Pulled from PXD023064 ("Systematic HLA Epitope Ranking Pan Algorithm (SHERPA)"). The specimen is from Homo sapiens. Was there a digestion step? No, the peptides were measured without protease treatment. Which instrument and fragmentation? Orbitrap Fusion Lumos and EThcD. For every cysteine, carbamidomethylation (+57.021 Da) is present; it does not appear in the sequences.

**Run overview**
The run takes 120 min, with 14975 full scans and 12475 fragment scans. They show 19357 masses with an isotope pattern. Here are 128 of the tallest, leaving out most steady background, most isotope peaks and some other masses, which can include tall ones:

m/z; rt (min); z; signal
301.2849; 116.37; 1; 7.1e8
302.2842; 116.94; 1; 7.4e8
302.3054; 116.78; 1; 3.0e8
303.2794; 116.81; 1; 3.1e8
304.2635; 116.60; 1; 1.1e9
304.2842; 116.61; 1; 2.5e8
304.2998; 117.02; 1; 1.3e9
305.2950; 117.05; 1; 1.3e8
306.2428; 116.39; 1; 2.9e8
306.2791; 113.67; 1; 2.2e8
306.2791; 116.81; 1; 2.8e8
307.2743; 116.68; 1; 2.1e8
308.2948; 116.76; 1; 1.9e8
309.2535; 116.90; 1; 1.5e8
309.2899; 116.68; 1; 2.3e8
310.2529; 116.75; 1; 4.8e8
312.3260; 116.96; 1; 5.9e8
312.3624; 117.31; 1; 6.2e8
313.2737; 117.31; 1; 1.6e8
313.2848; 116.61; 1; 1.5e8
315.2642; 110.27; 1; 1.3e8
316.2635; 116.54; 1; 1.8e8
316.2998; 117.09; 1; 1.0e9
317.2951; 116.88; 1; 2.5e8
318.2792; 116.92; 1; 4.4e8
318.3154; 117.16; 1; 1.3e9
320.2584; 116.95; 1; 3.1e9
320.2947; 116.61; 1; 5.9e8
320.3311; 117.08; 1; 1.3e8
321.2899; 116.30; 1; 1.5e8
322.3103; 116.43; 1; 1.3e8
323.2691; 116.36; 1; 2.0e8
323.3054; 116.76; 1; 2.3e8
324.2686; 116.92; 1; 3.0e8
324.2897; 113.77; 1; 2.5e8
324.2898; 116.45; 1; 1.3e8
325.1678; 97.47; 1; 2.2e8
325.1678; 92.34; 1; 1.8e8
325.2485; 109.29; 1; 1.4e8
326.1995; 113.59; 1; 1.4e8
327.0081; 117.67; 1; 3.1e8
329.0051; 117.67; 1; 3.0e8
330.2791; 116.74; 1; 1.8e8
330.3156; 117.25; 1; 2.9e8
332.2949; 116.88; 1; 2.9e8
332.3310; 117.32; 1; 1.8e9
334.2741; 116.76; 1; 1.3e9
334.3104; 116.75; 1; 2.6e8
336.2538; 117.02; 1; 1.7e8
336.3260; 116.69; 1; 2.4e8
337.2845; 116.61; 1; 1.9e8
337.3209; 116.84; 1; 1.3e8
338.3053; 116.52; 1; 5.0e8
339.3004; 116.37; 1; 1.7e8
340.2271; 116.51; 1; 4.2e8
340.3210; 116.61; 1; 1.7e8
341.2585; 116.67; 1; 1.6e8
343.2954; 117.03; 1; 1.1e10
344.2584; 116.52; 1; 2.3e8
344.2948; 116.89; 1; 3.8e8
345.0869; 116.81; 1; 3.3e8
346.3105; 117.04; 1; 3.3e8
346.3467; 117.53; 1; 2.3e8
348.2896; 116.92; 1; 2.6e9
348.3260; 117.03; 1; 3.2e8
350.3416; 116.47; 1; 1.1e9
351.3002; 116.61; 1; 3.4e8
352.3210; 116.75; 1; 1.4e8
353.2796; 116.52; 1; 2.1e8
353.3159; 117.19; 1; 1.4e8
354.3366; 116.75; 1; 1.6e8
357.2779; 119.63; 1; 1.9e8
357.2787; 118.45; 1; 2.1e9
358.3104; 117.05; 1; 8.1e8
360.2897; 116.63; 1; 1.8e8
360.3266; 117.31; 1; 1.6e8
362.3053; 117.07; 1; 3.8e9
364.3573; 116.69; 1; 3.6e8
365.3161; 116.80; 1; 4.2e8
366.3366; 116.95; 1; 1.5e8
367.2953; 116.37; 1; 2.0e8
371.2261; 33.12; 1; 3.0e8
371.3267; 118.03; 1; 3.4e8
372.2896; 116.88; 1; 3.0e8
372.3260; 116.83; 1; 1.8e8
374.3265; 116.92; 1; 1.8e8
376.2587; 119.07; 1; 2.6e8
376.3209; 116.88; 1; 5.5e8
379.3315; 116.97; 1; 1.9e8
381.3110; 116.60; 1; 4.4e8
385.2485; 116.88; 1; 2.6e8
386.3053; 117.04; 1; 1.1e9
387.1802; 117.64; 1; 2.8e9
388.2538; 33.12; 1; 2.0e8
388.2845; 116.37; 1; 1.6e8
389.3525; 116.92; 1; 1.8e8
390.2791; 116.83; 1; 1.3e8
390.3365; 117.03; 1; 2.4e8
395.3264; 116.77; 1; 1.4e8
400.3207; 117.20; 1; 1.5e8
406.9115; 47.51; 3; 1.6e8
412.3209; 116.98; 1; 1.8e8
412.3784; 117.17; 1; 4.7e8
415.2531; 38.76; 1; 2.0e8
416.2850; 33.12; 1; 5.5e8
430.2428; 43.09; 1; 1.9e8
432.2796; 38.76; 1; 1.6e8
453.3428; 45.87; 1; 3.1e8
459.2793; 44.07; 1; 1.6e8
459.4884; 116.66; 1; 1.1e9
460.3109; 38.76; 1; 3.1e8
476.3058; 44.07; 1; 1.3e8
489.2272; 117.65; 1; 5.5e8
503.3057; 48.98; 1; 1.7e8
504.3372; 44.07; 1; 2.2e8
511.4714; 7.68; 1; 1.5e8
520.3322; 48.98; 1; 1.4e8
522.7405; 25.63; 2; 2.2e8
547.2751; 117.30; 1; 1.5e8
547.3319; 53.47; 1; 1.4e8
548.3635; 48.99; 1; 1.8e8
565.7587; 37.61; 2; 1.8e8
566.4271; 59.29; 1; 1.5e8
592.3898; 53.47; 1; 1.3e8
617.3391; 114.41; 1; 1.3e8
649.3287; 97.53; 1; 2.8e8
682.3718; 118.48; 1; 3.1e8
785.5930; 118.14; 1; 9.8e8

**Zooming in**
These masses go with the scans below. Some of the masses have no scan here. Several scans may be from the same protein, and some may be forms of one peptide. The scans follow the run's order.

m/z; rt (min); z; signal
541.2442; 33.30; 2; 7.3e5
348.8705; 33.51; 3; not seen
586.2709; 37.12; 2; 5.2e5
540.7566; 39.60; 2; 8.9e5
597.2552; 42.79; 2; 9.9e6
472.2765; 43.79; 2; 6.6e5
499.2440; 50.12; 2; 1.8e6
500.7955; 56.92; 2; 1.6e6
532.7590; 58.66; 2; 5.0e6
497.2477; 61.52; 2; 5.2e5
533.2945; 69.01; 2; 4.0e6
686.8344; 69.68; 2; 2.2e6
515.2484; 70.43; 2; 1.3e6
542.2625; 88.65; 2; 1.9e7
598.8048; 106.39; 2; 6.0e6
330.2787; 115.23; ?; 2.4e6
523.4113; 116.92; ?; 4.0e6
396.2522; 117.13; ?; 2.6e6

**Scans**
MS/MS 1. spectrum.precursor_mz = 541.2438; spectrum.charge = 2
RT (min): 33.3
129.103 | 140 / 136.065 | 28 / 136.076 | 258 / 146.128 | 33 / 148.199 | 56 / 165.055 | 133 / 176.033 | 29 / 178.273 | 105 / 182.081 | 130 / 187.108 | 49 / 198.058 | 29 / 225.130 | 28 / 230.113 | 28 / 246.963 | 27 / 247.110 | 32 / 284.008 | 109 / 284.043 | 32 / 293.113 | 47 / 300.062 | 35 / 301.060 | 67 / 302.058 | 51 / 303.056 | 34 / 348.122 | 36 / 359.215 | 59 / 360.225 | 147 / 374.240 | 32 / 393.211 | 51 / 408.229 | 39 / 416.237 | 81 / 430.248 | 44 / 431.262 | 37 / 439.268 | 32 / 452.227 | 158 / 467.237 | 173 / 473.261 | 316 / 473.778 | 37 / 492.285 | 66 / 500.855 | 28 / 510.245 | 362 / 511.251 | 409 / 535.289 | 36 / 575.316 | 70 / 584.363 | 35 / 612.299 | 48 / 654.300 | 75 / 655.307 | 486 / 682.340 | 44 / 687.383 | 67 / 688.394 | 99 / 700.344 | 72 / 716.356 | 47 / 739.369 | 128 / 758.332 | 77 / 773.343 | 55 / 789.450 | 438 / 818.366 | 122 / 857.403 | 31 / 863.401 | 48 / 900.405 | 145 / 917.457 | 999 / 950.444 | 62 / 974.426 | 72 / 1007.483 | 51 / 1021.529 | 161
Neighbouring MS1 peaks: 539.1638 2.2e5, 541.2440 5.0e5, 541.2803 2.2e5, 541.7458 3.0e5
Proposed peptide: DSYKSGYVY (very strong, 99%)
Source protein: Allergin-1 (MILR1, Q7Z6M3)
Peak assignments:
* 136.076 = imm Y
* 182.081 = y1
* 348.122 = b3-H2O
* 510.245 = c4-H
* 511.251 = c4
* 654.300 = c6-H
* 655.307 = c6
* 700.344 = z6
* 716.356 = y6
* 818.366 = c7
* 863.401 = z7
* 900.405 = b8
* 950.444 = z8

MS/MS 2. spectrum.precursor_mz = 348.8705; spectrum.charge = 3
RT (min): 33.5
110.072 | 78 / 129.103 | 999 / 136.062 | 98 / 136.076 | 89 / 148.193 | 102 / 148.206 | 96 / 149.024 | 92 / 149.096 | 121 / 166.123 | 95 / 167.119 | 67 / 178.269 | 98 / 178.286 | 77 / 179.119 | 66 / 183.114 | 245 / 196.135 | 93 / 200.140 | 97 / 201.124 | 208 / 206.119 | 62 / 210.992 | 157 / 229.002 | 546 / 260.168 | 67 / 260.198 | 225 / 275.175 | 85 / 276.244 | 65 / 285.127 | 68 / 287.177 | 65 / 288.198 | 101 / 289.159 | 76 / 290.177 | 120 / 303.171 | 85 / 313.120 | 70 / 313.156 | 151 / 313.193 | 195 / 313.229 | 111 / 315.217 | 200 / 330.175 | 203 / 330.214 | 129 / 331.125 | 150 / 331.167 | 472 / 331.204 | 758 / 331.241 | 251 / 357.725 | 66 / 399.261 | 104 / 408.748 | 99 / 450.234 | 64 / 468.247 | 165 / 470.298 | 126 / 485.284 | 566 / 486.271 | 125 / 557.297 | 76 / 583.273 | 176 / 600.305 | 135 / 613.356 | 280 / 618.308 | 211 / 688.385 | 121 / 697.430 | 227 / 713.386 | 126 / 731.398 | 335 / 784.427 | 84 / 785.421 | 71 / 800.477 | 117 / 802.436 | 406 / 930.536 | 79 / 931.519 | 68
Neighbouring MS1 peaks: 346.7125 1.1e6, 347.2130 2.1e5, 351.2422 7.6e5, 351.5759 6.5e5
Proposed peptide: EVKEDIAKL (very strong, 98%)
Source protein: Heat shock protein 75 kDa, mitochondrial (TRAP1, Q12931)
Peak assignments:
* 166.123 = y3²⁺
* 201.124 = a2
* 260.198 = y2
* 315.217 = z3
* 331.241 = y3
* 408.748 = y7²⁺
* 468.247 = b4-H2O
* 583.273 = b5-H2O
* 618.308 = c5
* 688.385 = y6
* 731.398 = c6
* 785.421 = b7
* 800.477 = z7
* 802.436 = c7
* 930.536 = c8

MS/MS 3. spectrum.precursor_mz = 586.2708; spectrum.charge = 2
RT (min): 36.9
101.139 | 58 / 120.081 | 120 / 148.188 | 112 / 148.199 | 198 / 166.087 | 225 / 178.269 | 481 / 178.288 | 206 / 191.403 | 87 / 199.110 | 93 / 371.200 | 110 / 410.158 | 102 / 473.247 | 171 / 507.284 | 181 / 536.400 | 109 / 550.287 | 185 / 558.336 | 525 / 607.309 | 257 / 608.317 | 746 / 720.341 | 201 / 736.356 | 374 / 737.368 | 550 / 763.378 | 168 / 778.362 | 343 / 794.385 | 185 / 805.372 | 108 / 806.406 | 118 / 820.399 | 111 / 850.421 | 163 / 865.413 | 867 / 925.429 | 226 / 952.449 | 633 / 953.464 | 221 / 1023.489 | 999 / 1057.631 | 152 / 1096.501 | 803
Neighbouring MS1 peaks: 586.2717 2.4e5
Proposed peptide: ETFRGEQSAF (very strong, 99%)
Source protein: Trafficking protein particle complex subunit 14 (TRAPPC14, Q8WVR3)
Peak assignments:
* 120.081 = imm F
* 166.087 = y1
* 550.287 = c4-H
* 607.309 = c5-H
* 608.317 = c5
* 720.341 = b6
* 736.356 = c6-H
* 737.368 = c6
* 778.362 = z7
* 794.385 = y7
* 865.413 = c7
* 925.429 = z8
* 952.449 = c8
* 1023.489 = c9

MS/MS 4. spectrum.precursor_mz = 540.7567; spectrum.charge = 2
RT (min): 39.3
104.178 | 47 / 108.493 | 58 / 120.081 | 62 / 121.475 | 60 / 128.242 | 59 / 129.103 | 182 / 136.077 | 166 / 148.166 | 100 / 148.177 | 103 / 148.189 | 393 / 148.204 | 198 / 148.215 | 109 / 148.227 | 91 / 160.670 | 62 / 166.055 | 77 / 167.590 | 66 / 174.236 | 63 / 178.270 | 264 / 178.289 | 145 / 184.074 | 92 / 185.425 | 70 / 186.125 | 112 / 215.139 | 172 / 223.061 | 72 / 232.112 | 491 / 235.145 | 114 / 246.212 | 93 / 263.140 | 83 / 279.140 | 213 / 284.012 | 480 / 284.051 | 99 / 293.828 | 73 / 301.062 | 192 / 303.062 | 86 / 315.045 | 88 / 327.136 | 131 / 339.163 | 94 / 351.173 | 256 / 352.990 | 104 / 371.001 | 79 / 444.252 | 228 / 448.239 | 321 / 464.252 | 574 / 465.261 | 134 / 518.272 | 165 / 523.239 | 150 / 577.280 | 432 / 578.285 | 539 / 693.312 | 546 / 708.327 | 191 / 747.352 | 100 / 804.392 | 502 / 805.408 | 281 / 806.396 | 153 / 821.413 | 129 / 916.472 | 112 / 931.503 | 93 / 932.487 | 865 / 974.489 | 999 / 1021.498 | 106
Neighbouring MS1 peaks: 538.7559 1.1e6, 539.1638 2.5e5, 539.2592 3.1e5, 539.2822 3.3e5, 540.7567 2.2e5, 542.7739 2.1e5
Proposed peptide: CVIDEIGKM(ox) (very strong, 99%)
Source protein: Cancer-related nucleoside-triphosphatase (NTPCR, Q9BSD7)
Peak assignments:
* 166.055 = y1
* 232.112 = a2
* 279.140 = z2+H
* 351.173 = y3
* 448.239 = z4
* 464.252 = y4
* 577.280 = z5
* 578.285 = z5+H
* 693.312 = z6+H
* 708.327 = y6
* 804.392 = c7
* 806.396 = z7+H
* 821.413 = y7
* 932.487 = c8

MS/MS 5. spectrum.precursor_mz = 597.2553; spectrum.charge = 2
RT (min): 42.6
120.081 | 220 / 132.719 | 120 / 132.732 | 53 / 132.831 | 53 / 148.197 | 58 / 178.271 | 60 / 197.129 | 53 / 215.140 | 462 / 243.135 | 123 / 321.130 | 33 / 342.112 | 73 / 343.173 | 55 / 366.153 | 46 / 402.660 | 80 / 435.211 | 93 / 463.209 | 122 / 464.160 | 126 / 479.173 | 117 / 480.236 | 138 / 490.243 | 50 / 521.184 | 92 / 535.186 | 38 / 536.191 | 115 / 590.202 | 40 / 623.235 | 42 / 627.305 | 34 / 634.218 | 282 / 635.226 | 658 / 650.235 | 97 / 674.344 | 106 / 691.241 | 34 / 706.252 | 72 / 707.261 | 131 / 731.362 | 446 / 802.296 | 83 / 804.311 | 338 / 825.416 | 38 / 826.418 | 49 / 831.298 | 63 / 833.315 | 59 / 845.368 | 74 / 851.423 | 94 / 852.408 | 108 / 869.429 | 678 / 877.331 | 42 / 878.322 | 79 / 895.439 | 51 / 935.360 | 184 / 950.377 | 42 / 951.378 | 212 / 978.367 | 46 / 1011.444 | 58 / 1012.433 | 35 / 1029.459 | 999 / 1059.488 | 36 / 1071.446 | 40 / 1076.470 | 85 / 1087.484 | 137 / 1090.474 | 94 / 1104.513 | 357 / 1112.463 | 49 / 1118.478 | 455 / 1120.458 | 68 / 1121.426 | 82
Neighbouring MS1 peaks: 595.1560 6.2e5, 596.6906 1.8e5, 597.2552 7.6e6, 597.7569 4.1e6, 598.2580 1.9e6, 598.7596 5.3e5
Proposed peptide: EIFPGNGHCY (very strong, 99%)
Source protein: Polycystin-1 (PKD1, P98161)
Peak assignments:
* 120.081 = imm F
* 215.140 = a2
* 243.135 = b2
* 342.112 = y2
* 366.153 = internal-GNGH
* 402.660 = y7²⁺
* 463.209 = internal-PGNGH
* 464.160 = z3+H
* 479.173 = y3
* 521.184 = z4+H
* 536.191 = y4
* 623.235 = internal-PGNGHC
* 634.218 = z5
* 635.226 = z5+H
* 650.235 = y5
* 674.344 = c6-H
* 691.241 = z6
* 707.261 = y6
* 731.362 = c7-H
* 804.311 = y7
* 852.408 = b8
* 869.429 = c8
* 935.360 = z8
* 951.378 = y8
* 1012.433 = b9
* 1029.459 = c9

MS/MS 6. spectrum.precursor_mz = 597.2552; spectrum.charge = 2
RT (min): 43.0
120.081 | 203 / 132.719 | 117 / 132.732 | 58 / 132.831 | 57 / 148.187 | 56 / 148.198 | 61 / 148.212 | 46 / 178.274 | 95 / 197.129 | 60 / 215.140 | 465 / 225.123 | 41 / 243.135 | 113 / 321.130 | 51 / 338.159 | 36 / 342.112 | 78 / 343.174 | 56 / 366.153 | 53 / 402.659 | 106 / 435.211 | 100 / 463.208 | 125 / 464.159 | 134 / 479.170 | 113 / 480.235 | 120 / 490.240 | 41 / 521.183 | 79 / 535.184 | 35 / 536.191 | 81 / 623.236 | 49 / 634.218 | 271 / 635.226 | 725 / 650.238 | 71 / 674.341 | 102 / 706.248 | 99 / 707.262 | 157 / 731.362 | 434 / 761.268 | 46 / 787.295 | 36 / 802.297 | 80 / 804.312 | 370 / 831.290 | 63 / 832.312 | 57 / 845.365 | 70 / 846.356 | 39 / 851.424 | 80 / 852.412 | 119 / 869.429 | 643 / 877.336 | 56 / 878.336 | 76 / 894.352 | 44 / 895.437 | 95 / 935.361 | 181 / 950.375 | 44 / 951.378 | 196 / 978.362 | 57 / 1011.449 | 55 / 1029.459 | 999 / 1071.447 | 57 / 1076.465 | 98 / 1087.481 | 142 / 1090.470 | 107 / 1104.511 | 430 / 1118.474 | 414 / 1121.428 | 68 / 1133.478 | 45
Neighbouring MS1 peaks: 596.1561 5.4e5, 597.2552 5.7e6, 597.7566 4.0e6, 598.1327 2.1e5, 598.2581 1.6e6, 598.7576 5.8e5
The same precursor as scan 5 and at about the same time. Shared peaks include that scan's y4, y5, y6, y7, y7²⁺, y8, z5 and z8.
Proposed peptide: EIFPGNGHCY (very strong, 99%)
Source protein: Polycystin-1 (PKD1, P98161)
Peak assignments:
* 120.081 = imm F
* 215.140 = a2
* 225.123 = b2-H2O
* 243.135 = b2
* 342.112 = y2
* 366.153 = internal-GNGH
* 402.659 = y7²⁺
* 435.211 = c8²⁺
* 463.208 = internal-PGNGH
* 464.159 = z3+H
* 479.170 = y3
* 521.183 = z4+H
* 536.191 = y4
* 623.236 = internal-PGNGHC
* 634.218 = z5
* 635.226 = z5+H
* 650.238 = y5
* 674.341 = c6-H
* 707.262 = y6
* 731.362 = c7-H
* 787.295 = y7-NH3
* 804.312 = y7
* 852.412 = b8
* 869.429 = c8
* 935.361 = z8
* 951.378 = y8
* 1029.459 = c9

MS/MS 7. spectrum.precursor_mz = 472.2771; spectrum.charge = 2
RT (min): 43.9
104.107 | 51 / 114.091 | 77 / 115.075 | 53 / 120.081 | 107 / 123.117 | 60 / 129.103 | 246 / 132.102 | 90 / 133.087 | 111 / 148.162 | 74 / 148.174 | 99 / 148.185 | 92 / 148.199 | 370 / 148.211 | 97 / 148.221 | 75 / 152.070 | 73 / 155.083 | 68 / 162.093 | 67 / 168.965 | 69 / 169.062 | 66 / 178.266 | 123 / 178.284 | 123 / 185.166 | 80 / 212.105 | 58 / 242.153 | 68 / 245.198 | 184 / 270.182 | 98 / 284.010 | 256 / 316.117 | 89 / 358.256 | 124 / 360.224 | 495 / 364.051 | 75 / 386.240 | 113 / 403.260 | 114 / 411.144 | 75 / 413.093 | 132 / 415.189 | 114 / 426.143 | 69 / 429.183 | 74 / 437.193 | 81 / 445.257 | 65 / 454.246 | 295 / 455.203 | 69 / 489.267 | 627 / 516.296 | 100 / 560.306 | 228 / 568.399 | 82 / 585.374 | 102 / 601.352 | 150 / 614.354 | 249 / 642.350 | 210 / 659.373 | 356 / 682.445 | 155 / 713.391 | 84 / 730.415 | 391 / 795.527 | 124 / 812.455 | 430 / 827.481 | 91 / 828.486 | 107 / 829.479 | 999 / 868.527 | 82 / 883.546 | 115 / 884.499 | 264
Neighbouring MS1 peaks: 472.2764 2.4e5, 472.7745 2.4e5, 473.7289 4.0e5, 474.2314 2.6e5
Proposed peptide: KVDEAVAVL (very strong, 99%)
Source protein: Polyadenylate-binding protein 1 (PABPC1, P11940) (or a close relative)
Peak assignments:
* 114.091 = y1-H2O
* 132.102 = y1
* 242.153 = internal-AVA
* 245.198 = c2
* 270.182 = internal-VAV
* 316.117 = internal-DEA
* 360.224 = c3
* 489.267 = c4
* 560.306 = c5
* 601.352 = y6
* 614.354 = a6
* 642.350 = b6
* 659.373 = c6
* 713.391 = b7
* 730.415 = c7
* 812.455 = b8
* 829.479 = c8

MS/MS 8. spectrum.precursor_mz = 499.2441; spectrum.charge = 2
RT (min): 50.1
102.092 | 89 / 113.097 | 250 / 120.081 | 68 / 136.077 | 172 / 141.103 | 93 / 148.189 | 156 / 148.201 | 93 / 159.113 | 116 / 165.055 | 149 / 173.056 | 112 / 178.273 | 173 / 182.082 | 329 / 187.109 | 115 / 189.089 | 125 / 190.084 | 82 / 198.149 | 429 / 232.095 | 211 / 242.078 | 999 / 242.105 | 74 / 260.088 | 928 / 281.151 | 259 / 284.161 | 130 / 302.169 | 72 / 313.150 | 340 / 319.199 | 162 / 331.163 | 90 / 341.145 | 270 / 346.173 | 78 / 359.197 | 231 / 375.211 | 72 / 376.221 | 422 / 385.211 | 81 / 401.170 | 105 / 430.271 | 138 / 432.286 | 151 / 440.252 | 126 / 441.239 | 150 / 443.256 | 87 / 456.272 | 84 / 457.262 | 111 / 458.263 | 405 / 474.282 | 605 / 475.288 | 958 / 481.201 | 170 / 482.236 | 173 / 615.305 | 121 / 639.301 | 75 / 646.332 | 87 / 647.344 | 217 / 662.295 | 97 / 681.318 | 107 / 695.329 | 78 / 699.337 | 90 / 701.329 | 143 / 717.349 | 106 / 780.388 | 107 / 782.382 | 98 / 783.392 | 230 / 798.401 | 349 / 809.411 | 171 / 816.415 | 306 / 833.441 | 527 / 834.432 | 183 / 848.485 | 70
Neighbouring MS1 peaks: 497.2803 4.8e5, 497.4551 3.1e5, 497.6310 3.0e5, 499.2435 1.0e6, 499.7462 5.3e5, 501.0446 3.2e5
Proposed peptide: STIGVDGSVY (very strong, 99%)
Source protein: Hexokinase-2 (HK2, P52789)
Peak assignments:
* 136.077 = imm Y
* 182.082 = y1
* 189.089 = b2
* 242.078 = internal-DGS-H2O
* 260.088 = internal-DGS
* 281.151 = y2
* 284.161 = b3-H2O
* 302.169 = b3
* 319.199 = c3
* 359.197 = b4
* 375.211 = c4-H
* 376.221 = c4
* 385.211 = internal-IGVD
* 430.271 = a5
* 440.252 = b5-H2O
* 458.263 = b5
* 474.282 = c5-H
* 475.288 = c5
* 639.301 = y6
* 646.332 = c7-H
* 647.344 = c7
* 681.318 = z7+H
* 699.337 = b8-H2O
* 717.349 = b8
* 798.401 = b9-H2O
* 809.411 = y8
* 816.415 = b9
* 833.441 = c9

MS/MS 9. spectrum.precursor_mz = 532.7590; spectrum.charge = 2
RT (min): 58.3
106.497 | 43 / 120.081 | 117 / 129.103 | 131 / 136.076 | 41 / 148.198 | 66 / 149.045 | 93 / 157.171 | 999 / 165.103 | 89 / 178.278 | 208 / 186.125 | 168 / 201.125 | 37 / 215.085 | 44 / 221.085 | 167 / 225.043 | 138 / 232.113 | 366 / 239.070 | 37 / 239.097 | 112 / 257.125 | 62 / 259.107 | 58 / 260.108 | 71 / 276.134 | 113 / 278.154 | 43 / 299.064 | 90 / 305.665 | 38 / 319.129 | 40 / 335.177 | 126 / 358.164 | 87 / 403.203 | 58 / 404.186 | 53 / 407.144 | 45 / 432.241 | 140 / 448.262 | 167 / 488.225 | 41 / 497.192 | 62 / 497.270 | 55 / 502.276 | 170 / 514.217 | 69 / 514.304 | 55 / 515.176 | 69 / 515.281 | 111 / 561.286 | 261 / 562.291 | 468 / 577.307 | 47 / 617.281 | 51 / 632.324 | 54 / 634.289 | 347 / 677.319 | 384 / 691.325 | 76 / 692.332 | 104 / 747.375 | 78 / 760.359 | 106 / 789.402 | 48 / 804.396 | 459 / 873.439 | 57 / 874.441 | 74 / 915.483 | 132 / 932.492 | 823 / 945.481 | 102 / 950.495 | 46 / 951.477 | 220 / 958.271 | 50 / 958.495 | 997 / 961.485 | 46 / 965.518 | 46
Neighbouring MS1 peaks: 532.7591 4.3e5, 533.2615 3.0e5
Against scan 4, the neutral mass is about 16.00 Da lighter. The peaks in common include scan 4's c7 and c8. Shifted by that mass: scan 4's y3 to 335.177, y4 to 448.262, y6 to 692.332, z4 to 432.241, z5 to 561.286.
Proposed peptide: CVIDEIGKM (very strong, 99%)
Source protein: Cancer-related nucleoside-triphosphatase (NTPCR, Q9BSD7)
Peak assignments:
* 232.113 = a2
* 260.108 = b2
* 278.154 = y2
* 335.177 = y3
* 358.164 = internal-IDE
* 432.241 = z4
* 448.262 = y4
* 488.225 = b4
* 561.286 = z5
* 562.291 = z5+H
* 577.307 = y5
* 634.289 = c5
* 677.319 = z6+H
* 692.332 = y6
* 747.375 = c6
* 789.402 = z7
* 804.396 = c7
* 932.492 = c8

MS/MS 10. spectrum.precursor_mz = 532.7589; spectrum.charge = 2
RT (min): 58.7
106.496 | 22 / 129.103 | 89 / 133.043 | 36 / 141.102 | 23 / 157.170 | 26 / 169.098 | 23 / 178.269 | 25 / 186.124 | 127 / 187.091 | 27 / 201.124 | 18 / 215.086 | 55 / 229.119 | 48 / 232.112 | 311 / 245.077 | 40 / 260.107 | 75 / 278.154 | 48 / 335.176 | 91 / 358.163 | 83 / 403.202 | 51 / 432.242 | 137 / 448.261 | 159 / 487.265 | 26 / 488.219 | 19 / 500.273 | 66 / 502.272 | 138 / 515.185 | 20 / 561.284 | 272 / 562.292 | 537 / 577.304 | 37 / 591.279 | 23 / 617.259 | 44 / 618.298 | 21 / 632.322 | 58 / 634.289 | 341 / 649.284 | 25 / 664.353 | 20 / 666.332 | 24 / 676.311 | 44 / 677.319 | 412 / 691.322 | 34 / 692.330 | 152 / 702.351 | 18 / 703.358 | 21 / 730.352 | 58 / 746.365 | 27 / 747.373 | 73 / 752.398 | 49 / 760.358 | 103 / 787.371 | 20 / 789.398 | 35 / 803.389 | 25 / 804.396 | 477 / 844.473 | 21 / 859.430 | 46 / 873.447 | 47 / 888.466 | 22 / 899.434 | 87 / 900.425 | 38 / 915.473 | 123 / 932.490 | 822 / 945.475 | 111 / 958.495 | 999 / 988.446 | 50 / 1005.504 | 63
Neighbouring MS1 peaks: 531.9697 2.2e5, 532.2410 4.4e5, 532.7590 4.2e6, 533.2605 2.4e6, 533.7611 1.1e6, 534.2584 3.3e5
Same precursor as scan 9 and at about the same time. Shared peaks include scan 9's y2, y3, y4, y5, y6, z4, z5 and z7.
Proposed peptide: CVIDEIGKM (very strong, 99%)
Source protein: Cancer-related nucleoside-triphosphatase (NTPCR, Q9BSD7)
Peak assignments:
* 133.043 = a1
* 186.124 = internal-GK
* 201.124 = internal-ID-CO
* 229.119 = internal-ID
* 232.112 = a2
* 245.077 = internal-DE
* 260.107 = b2
* 278.154 = y2
* 335.176 = y3
* 358.163 = internal-IDE
* 432.242 = z4
* 448.261 = y4
* 488.219 = b4
* 561.284 = z5
* 562.292 = z5+H
* 577.304 = y5
* 617.259 = b5
* 634.289 = c5
* 676.311 = z6
* 677.319 = z6+H
* 692.330 = y6
* 702.351 = a6
* 730.352 = b6
* 746.365 = c6-H
* 747.373 = c6
* 787.371 = b7
* 789.398 = z7
* 803.389 = c7-H
* 804.396 = c7
* 888.466 = z8
* 932.490 = c8

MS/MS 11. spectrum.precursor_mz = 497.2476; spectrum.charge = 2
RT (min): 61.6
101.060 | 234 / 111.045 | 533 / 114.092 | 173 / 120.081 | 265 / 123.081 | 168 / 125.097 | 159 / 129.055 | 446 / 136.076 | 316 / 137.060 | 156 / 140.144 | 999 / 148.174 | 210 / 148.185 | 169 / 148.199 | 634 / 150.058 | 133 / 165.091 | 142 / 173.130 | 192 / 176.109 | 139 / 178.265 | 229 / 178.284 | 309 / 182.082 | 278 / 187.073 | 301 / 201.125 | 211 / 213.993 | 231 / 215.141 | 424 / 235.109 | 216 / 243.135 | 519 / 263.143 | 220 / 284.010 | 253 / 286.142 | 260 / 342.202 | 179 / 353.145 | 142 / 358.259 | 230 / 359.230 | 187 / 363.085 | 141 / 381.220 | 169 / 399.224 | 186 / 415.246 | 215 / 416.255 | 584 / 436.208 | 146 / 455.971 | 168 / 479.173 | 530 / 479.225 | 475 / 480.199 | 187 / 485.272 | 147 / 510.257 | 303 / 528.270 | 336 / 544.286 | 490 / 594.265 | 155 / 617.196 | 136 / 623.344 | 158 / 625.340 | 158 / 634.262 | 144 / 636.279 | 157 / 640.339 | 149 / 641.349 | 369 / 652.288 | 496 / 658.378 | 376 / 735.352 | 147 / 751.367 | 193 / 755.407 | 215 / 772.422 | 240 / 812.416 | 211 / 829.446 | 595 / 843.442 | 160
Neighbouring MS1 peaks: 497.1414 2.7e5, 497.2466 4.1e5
Proposed peptide: ELVGELNGY (very strong, 99%)
Source protein: PWWP domain-containing protein 2B (PWWP2B, Q6NUJ5)
Peak assignments:
* 136.076 = imm Y
* 182.082 = y1
* 215.141 = a2
* 243.135 = b2
* 286.142 = internal-VGE
* 342.202 = b3
* 353.145 = y3
* 359.230 = c3
* 381.220 = b4-H2O
* 399.224 = b4
* 415.246 = c4-H
* 416.255 = c4
* 510.257 = b5-H2O
* 528.270 = b5
* 544.286 = c5-H
* 623.344 = b6-H2O
* 636.279 = z6
* 641.349 = b6
* 652.288 = y6
* 658.378 = c6
* 735.352 = z7
* 751.367 = y7
* 755.407 = b7
* 772.422 = c7
* 812.416 = b8
* 829.446 = c8

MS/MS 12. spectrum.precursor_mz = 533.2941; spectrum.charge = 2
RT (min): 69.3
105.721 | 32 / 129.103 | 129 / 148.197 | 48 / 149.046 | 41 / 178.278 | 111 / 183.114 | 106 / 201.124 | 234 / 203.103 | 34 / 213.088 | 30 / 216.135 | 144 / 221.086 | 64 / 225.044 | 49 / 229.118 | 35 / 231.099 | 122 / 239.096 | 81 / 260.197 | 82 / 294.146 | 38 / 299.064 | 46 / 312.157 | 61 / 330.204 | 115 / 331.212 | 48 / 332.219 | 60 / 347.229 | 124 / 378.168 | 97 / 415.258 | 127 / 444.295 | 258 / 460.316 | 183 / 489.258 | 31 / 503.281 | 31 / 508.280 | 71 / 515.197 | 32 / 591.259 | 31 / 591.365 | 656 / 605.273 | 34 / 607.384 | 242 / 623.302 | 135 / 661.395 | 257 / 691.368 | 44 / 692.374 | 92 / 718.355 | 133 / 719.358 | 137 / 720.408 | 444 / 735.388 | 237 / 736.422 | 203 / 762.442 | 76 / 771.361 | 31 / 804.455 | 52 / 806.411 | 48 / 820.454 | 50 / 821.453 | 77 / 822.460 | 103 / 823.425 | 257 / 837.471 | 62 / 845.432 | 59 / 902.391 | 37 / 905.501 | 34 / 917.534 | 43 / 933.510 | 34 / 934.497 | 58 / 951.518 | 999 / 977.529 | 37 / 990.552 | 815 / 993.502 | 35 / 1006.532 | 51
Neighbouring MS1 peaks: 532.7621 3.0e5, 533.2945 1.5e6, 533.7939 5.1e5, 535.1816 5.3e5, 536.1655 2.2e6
Proposed peptide: EVTEFISKL (very strong, 99%)
Source protein: Zinc finger CCHC domain-containing protein 14 (ZCCHC14, Q8WYQ9)
Peak assignments:
* 201.124 = a2
* 203.103 = internal-TE-CO
* 213.088 = internal-TE-H2O
* 216.135 = internal-SK
* 229.118 = b2
* 231.099 = internal-TE
* 260.197 = y2
* 312.157 = b3-H2O
* 330.204 = y3-NH3
* 331.212 = z3
* 332.219 = z3+H
* 347.229 = y3
* 378.168 = internal-TEF
* 444.295 = z4
* 460.316 = y4
* 591.365 = z5
* 607.384 = y5
* 623.302 = c5
* 691.368 = a6
* 719.358 = b6
* 720.408 = z6
* 736.422 = y6
* 820.454 = y7-NH3
* 821.453 = z7
* 822.460 = z7+H
* 823.425 = c7
* 837.471 = y7
* 934.497 = b8
* 951.518 = c8

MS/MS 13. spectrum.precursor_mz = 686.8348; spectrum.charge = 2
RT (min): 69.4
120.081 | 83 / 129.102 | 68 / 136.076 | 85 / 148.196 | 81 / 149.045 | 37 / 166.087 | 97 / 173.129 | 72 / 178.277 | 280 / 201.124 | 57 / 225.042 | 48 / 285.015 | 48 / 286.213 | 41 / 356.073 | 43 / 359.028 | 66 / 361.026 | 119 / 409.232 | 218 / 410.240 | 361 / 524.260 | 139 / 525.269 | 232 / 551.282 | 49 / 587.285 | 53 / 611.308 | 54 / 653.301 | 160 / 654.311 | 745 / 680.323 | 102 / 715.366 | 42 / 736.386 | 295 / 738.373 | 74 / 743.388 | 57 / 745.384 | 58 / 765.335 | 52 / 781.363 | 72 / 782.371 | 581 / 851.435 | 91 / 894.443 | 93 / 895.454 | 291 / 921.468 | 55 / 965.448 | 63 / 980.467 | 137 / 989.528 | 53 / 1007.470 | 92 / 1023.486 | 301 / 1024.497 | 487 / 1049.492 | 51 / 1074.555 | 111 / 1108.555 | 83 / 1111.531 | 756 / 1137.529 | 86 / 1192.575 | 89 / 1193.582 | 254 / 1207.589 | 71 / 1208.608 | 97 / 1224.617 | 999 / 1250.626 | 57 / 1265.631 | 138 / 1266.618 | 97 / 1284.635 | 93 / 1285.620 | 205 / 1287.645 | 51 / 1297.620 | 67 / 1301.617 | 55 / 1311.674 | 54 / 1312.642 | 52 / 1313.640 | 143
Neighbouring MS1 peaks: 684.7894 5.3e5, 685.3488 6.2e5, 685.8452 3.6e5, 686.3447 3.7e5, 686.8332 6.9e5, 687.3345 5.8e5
Proposed peptide: YTKDEQLESLF (very strong, 99%)
Source protein: Eukaryotic translation initiation factor 2 subunit 1 (EIF2S1, P05198)
Peak assignments:
* 120.081 = imm F
* 136.076 = imm Y
* 166.087 = y1
* 173.129 = internal-SL-CO
* 201.124 = internal-SL
* 409.232 = c3-H
* 410.240 = c3
* 524.260 = c4-H
* 525.269 = c4
* 653.301 = c5-H
* 654.311 = c5
* 736.386 = y6
* 765.335 = b6
* 781.363 = c6-H
* 782.371 = c6
* 894.443 = c7-H
* 895.454 = c7
* 965.448 = z8+H
* 980.467 = y8
* 1007.470 = b8
* 1023.486 = c8-H
* 1024.497 = c8
* 1108.555 = y9
* 1111.531 = c9
* 1192.575 = y10-NH3
* 1193.582 = z10
* 1207.589 = b10
* 1224.617 = c10

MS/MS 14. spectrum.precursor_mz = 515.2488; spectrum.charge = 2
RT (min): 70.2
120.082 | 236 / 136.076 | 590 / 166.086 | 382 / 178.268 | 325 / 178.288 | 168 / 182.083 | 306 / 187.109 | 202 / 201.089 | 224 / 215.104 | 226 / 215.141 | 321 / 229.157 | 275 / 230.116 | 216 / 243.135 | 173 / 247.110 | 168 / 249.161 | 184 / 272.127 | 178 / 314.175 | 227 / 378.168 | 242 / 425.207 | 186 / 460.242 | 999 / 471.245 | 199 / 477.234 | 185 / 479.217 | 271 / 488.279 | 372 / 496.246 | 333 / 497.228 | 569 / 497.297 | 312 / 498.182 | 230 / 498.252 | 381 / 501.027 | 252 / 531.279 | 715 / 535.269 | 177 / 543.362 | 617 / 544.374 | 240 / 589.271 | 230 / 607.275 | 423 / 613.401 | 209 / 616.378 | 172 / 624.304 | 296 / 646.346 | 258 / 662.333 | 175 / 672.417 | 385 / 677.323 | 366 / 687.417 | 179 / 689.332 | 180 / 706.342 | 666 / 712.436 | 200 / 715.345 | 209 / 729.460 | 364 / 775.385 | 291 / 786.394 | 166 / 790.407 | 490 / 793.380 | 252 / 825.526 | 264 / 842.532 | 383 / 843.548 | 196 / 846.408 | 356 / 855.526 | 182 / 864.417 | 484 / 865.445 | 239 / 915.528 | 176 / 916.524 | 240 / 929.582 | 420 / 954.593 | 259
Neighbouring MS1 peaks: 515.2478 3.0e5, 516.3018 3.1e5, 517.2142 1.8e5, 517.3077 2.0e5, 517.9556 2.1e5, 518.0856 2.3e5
Proposed peptide: DVYTQVSAF (very strong, 99%)
Source protein: Serine protease 57 (PRSS57, Q6UWY2)
Peak assignments:
* 120.082 = imm F
* 136.076 = imm Y
* 166.086 = y1
* 187.109 = a2
* 215.104 = b2
* 378.168 = b3
* 479.217 = b4
* 496.246 = c4
* 535.269 = z5
* 589.271 = b5-H2O
* 607.275 = b5
* 624.304 = c5
* 706.342 = b6
* 793.380 = b7
* 846.408 = b8-H2O
* 864.417 = b8

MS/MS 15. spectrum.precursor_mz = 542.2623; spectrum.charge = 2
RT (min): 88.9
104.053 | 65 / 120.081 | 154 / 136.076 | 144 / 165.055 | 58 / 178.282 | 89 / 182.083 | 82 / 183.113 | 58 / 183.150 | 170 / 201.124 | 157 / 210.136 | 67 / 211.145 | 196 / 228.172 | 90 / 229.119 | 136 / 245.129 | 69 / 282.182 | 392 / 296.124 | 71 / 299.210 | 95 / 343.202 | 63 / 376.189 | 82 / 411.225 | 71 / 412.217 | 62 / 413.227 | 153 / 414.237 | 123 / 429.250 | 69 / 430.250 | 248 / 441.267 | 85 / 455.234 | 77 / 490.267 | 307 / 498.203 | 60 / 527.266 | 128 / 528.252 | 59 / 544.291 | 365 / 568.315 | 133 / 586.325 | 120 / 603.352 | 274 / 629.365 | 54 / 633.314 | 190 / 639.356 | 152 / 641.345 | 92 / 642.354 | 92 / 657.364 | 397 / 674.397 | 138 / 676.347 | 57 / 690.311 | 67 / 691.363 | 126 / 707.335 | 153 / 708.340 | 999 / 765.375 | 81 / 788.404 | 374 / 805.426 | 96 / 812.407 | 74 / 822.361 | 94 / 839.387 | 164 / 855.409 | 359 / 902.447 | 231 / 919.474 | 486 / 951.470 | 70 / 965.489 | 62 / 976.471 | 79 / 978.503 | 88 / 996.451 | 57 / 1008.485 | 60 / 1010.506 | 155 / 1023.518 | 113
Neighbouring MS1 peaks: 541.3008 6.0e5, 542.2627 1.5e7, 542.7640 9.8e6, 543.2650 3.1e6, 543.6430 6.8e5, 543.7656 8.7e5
Proposed peptide: EVFPLAMNY (very strong, 99%)
Source protein: G1/S-specific cyclin-D1 (CCND1, P24385) (or a close relative)
Peak assignments:
* 104.053 = imm M
* 120.081 = imm F
* 136.076 = imm Y
* 182.083 = y1
* 183.150 = internal-PL-CO
* 201.124 = a2
* 211.145 = internal-PL
* 229.119 = b2
* 245.129 = internal-FP
* 282.182 = internal-PLA
* 296.124 = y2
* 376.189 = b3
* 429.250 = internal-FPLA
* 455.234 = b4-H2O
* 490.267 = c4
* 498.203 = y4
* 527.266 = internal-PLAMN
* 568.315 = b5-H2O
* 586.325 = b5
* 603.352 = c5
* 629.365 = a6
* 639.356 = b6-H2O
* 657.364 = b6
* 708.340 = y6
* 788.404 = b7
* 805.426 = c7
* 839.387 = z7
* 855.409 = y7
* 902.447 = b8
* 919.474 = c8

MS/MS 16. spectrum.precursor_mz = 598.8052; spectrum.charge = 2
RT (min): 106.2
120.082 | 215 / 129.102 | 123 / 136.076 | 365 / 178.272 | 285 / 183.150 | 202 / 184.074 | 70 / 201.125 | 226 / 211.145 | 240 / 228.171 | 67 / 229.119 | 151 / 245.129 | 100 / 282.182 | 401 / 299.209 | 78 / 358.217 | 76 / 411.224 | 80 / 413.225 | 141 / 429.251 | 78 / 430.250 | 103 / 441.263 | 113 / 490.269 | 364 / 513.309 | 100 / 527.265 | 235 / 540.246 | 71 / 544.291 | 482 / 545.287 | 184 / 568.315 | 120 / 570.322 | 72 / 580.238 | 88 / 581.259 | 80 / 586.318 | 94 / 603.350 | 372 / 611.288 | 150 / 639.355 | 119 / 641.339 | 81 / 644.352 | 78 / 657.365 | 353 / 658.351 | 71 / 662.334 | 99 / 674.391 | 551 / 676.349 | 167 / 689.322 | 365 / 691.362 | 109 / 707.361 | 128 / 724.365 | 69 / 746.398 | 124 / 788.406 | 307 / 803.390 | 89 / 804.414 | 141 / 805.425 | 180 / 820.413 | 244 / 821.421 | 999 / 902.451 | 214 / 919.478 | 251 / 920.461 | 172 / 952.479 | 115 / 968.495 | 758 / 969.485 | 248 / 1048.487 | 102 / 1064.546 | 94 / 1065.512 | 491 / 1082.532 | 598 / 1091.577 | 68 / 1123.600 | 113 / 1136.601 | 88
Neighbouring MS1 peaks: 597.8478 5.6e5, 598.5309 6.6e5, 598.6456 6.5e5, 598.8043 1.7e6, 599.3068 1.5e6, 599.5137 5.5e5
Against scan 15, the neutral mass is about 113.09 Da heavier. Recurring here: that scan's b5, b6, b7, b8, c4, c5, c7 and c8. Shifted by that mass: that scan's y4 to 611.288 (y5 here), y6 to 821.421 (y7 here), y7 to 968.495 (y8 here), z7 to 952.479 (z8 here).
Proposed peptide: EVFPLAMNYL (very strong, 99%)
Source protein: G1/S-specific cyclin-D1 (CCND1, P24385) (or a close relative)
Peak assignments:
* 120.082 = imm F
* 136.076 = imm Y
* 183.150 = internal-PL-CO
* 201.125 = a2
* 211.145 = internal-PL
* 229.119 = b2
* 245.129 = internal-FP
* 282.182 = internal-PLA
* 358.217 = internal-FPL
* 413.225 = internal-PLAM
* 429.251 = internal-FPLA
* 490.269 = c4
* 527.265 = internal-PLAMN
* 540.246 = y4
* 568.315 = b5-H2O
* 586.318 = b5
* 603.350 = c5
* 611.288 = y5
* 639.355 = b6-H2O
* 657.365 = b6
* 674.391 = c6
* 724.365 = y6
* 788.406 = b7
* 805.425 = c7
* 821.421 = y7
* 902.451 = b8
* 919.478 = c8
* 952.479 = z8
* 968.495 = y8
* 1048.487 = b9-NH3
* 1065.512 = b9
* 1082.532 = c9

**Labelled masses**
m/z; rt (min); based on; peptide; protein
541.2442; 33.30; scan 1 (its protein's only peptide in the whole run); DSYKSGYVY; MILR1 (rests on one peptide)
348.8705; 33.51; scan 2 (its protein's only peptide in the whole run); EVKEDIAKL; TRAP1 (rests on one peptide)
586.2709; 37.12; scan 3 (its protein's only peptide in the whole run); ETFRGEQSAF; TRAPPC14 (rests on one peptide)
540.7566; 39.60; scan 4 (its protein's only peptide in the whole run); CVIDEIGKM(ox); NTPCR (rests on one peptide)
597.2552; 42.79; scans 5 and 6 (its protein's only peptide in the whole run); EIFPGNGHCY; PKD1 (rests on one peptide)
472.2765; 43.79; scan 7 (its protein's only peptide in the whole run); KVDEAVAVL; PABPC1 (or a close relative) (rests on one peptide)
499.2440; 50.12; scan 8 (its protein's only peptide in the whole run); STIGVDGSVY; HK2 (rests on one peptide)
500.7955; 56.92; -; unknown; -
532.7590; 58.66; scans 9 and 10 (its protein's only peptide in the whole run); CVIDEIGKM; NTPCR (rests on one peptide)
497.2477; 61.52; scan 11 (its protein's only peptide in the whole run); ELVGELNGY; PWWP2B (rests on one peptide)
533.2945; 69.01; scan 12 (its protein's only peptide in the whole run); EVTEFISKL; ZCCHC14 (rests on one peptide)
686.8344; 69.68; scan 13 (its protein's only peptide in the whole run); YTKDEQLESLF; EIF2S1 (rests on one peptide)
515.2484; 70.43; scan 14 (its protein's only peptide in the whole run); DVYTQVSAF; PRSS57 (rests on one peptide)
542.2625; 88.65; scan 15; EVFPLAMNY; CCND1 (or a close relative)
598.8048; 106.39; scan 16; EVFPLAMNYL; CCND1 (or a close relative)
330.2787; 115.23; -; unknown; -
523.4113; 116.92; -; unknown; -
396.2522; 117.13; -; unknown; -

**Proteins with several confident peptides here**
- Scans 15 and 16: 2 peptides of G1/S-specific cyclin-D1 (CCND1, P24385). These scans cover residues 76-85 of its 295 residues. Each could also come from a close relative.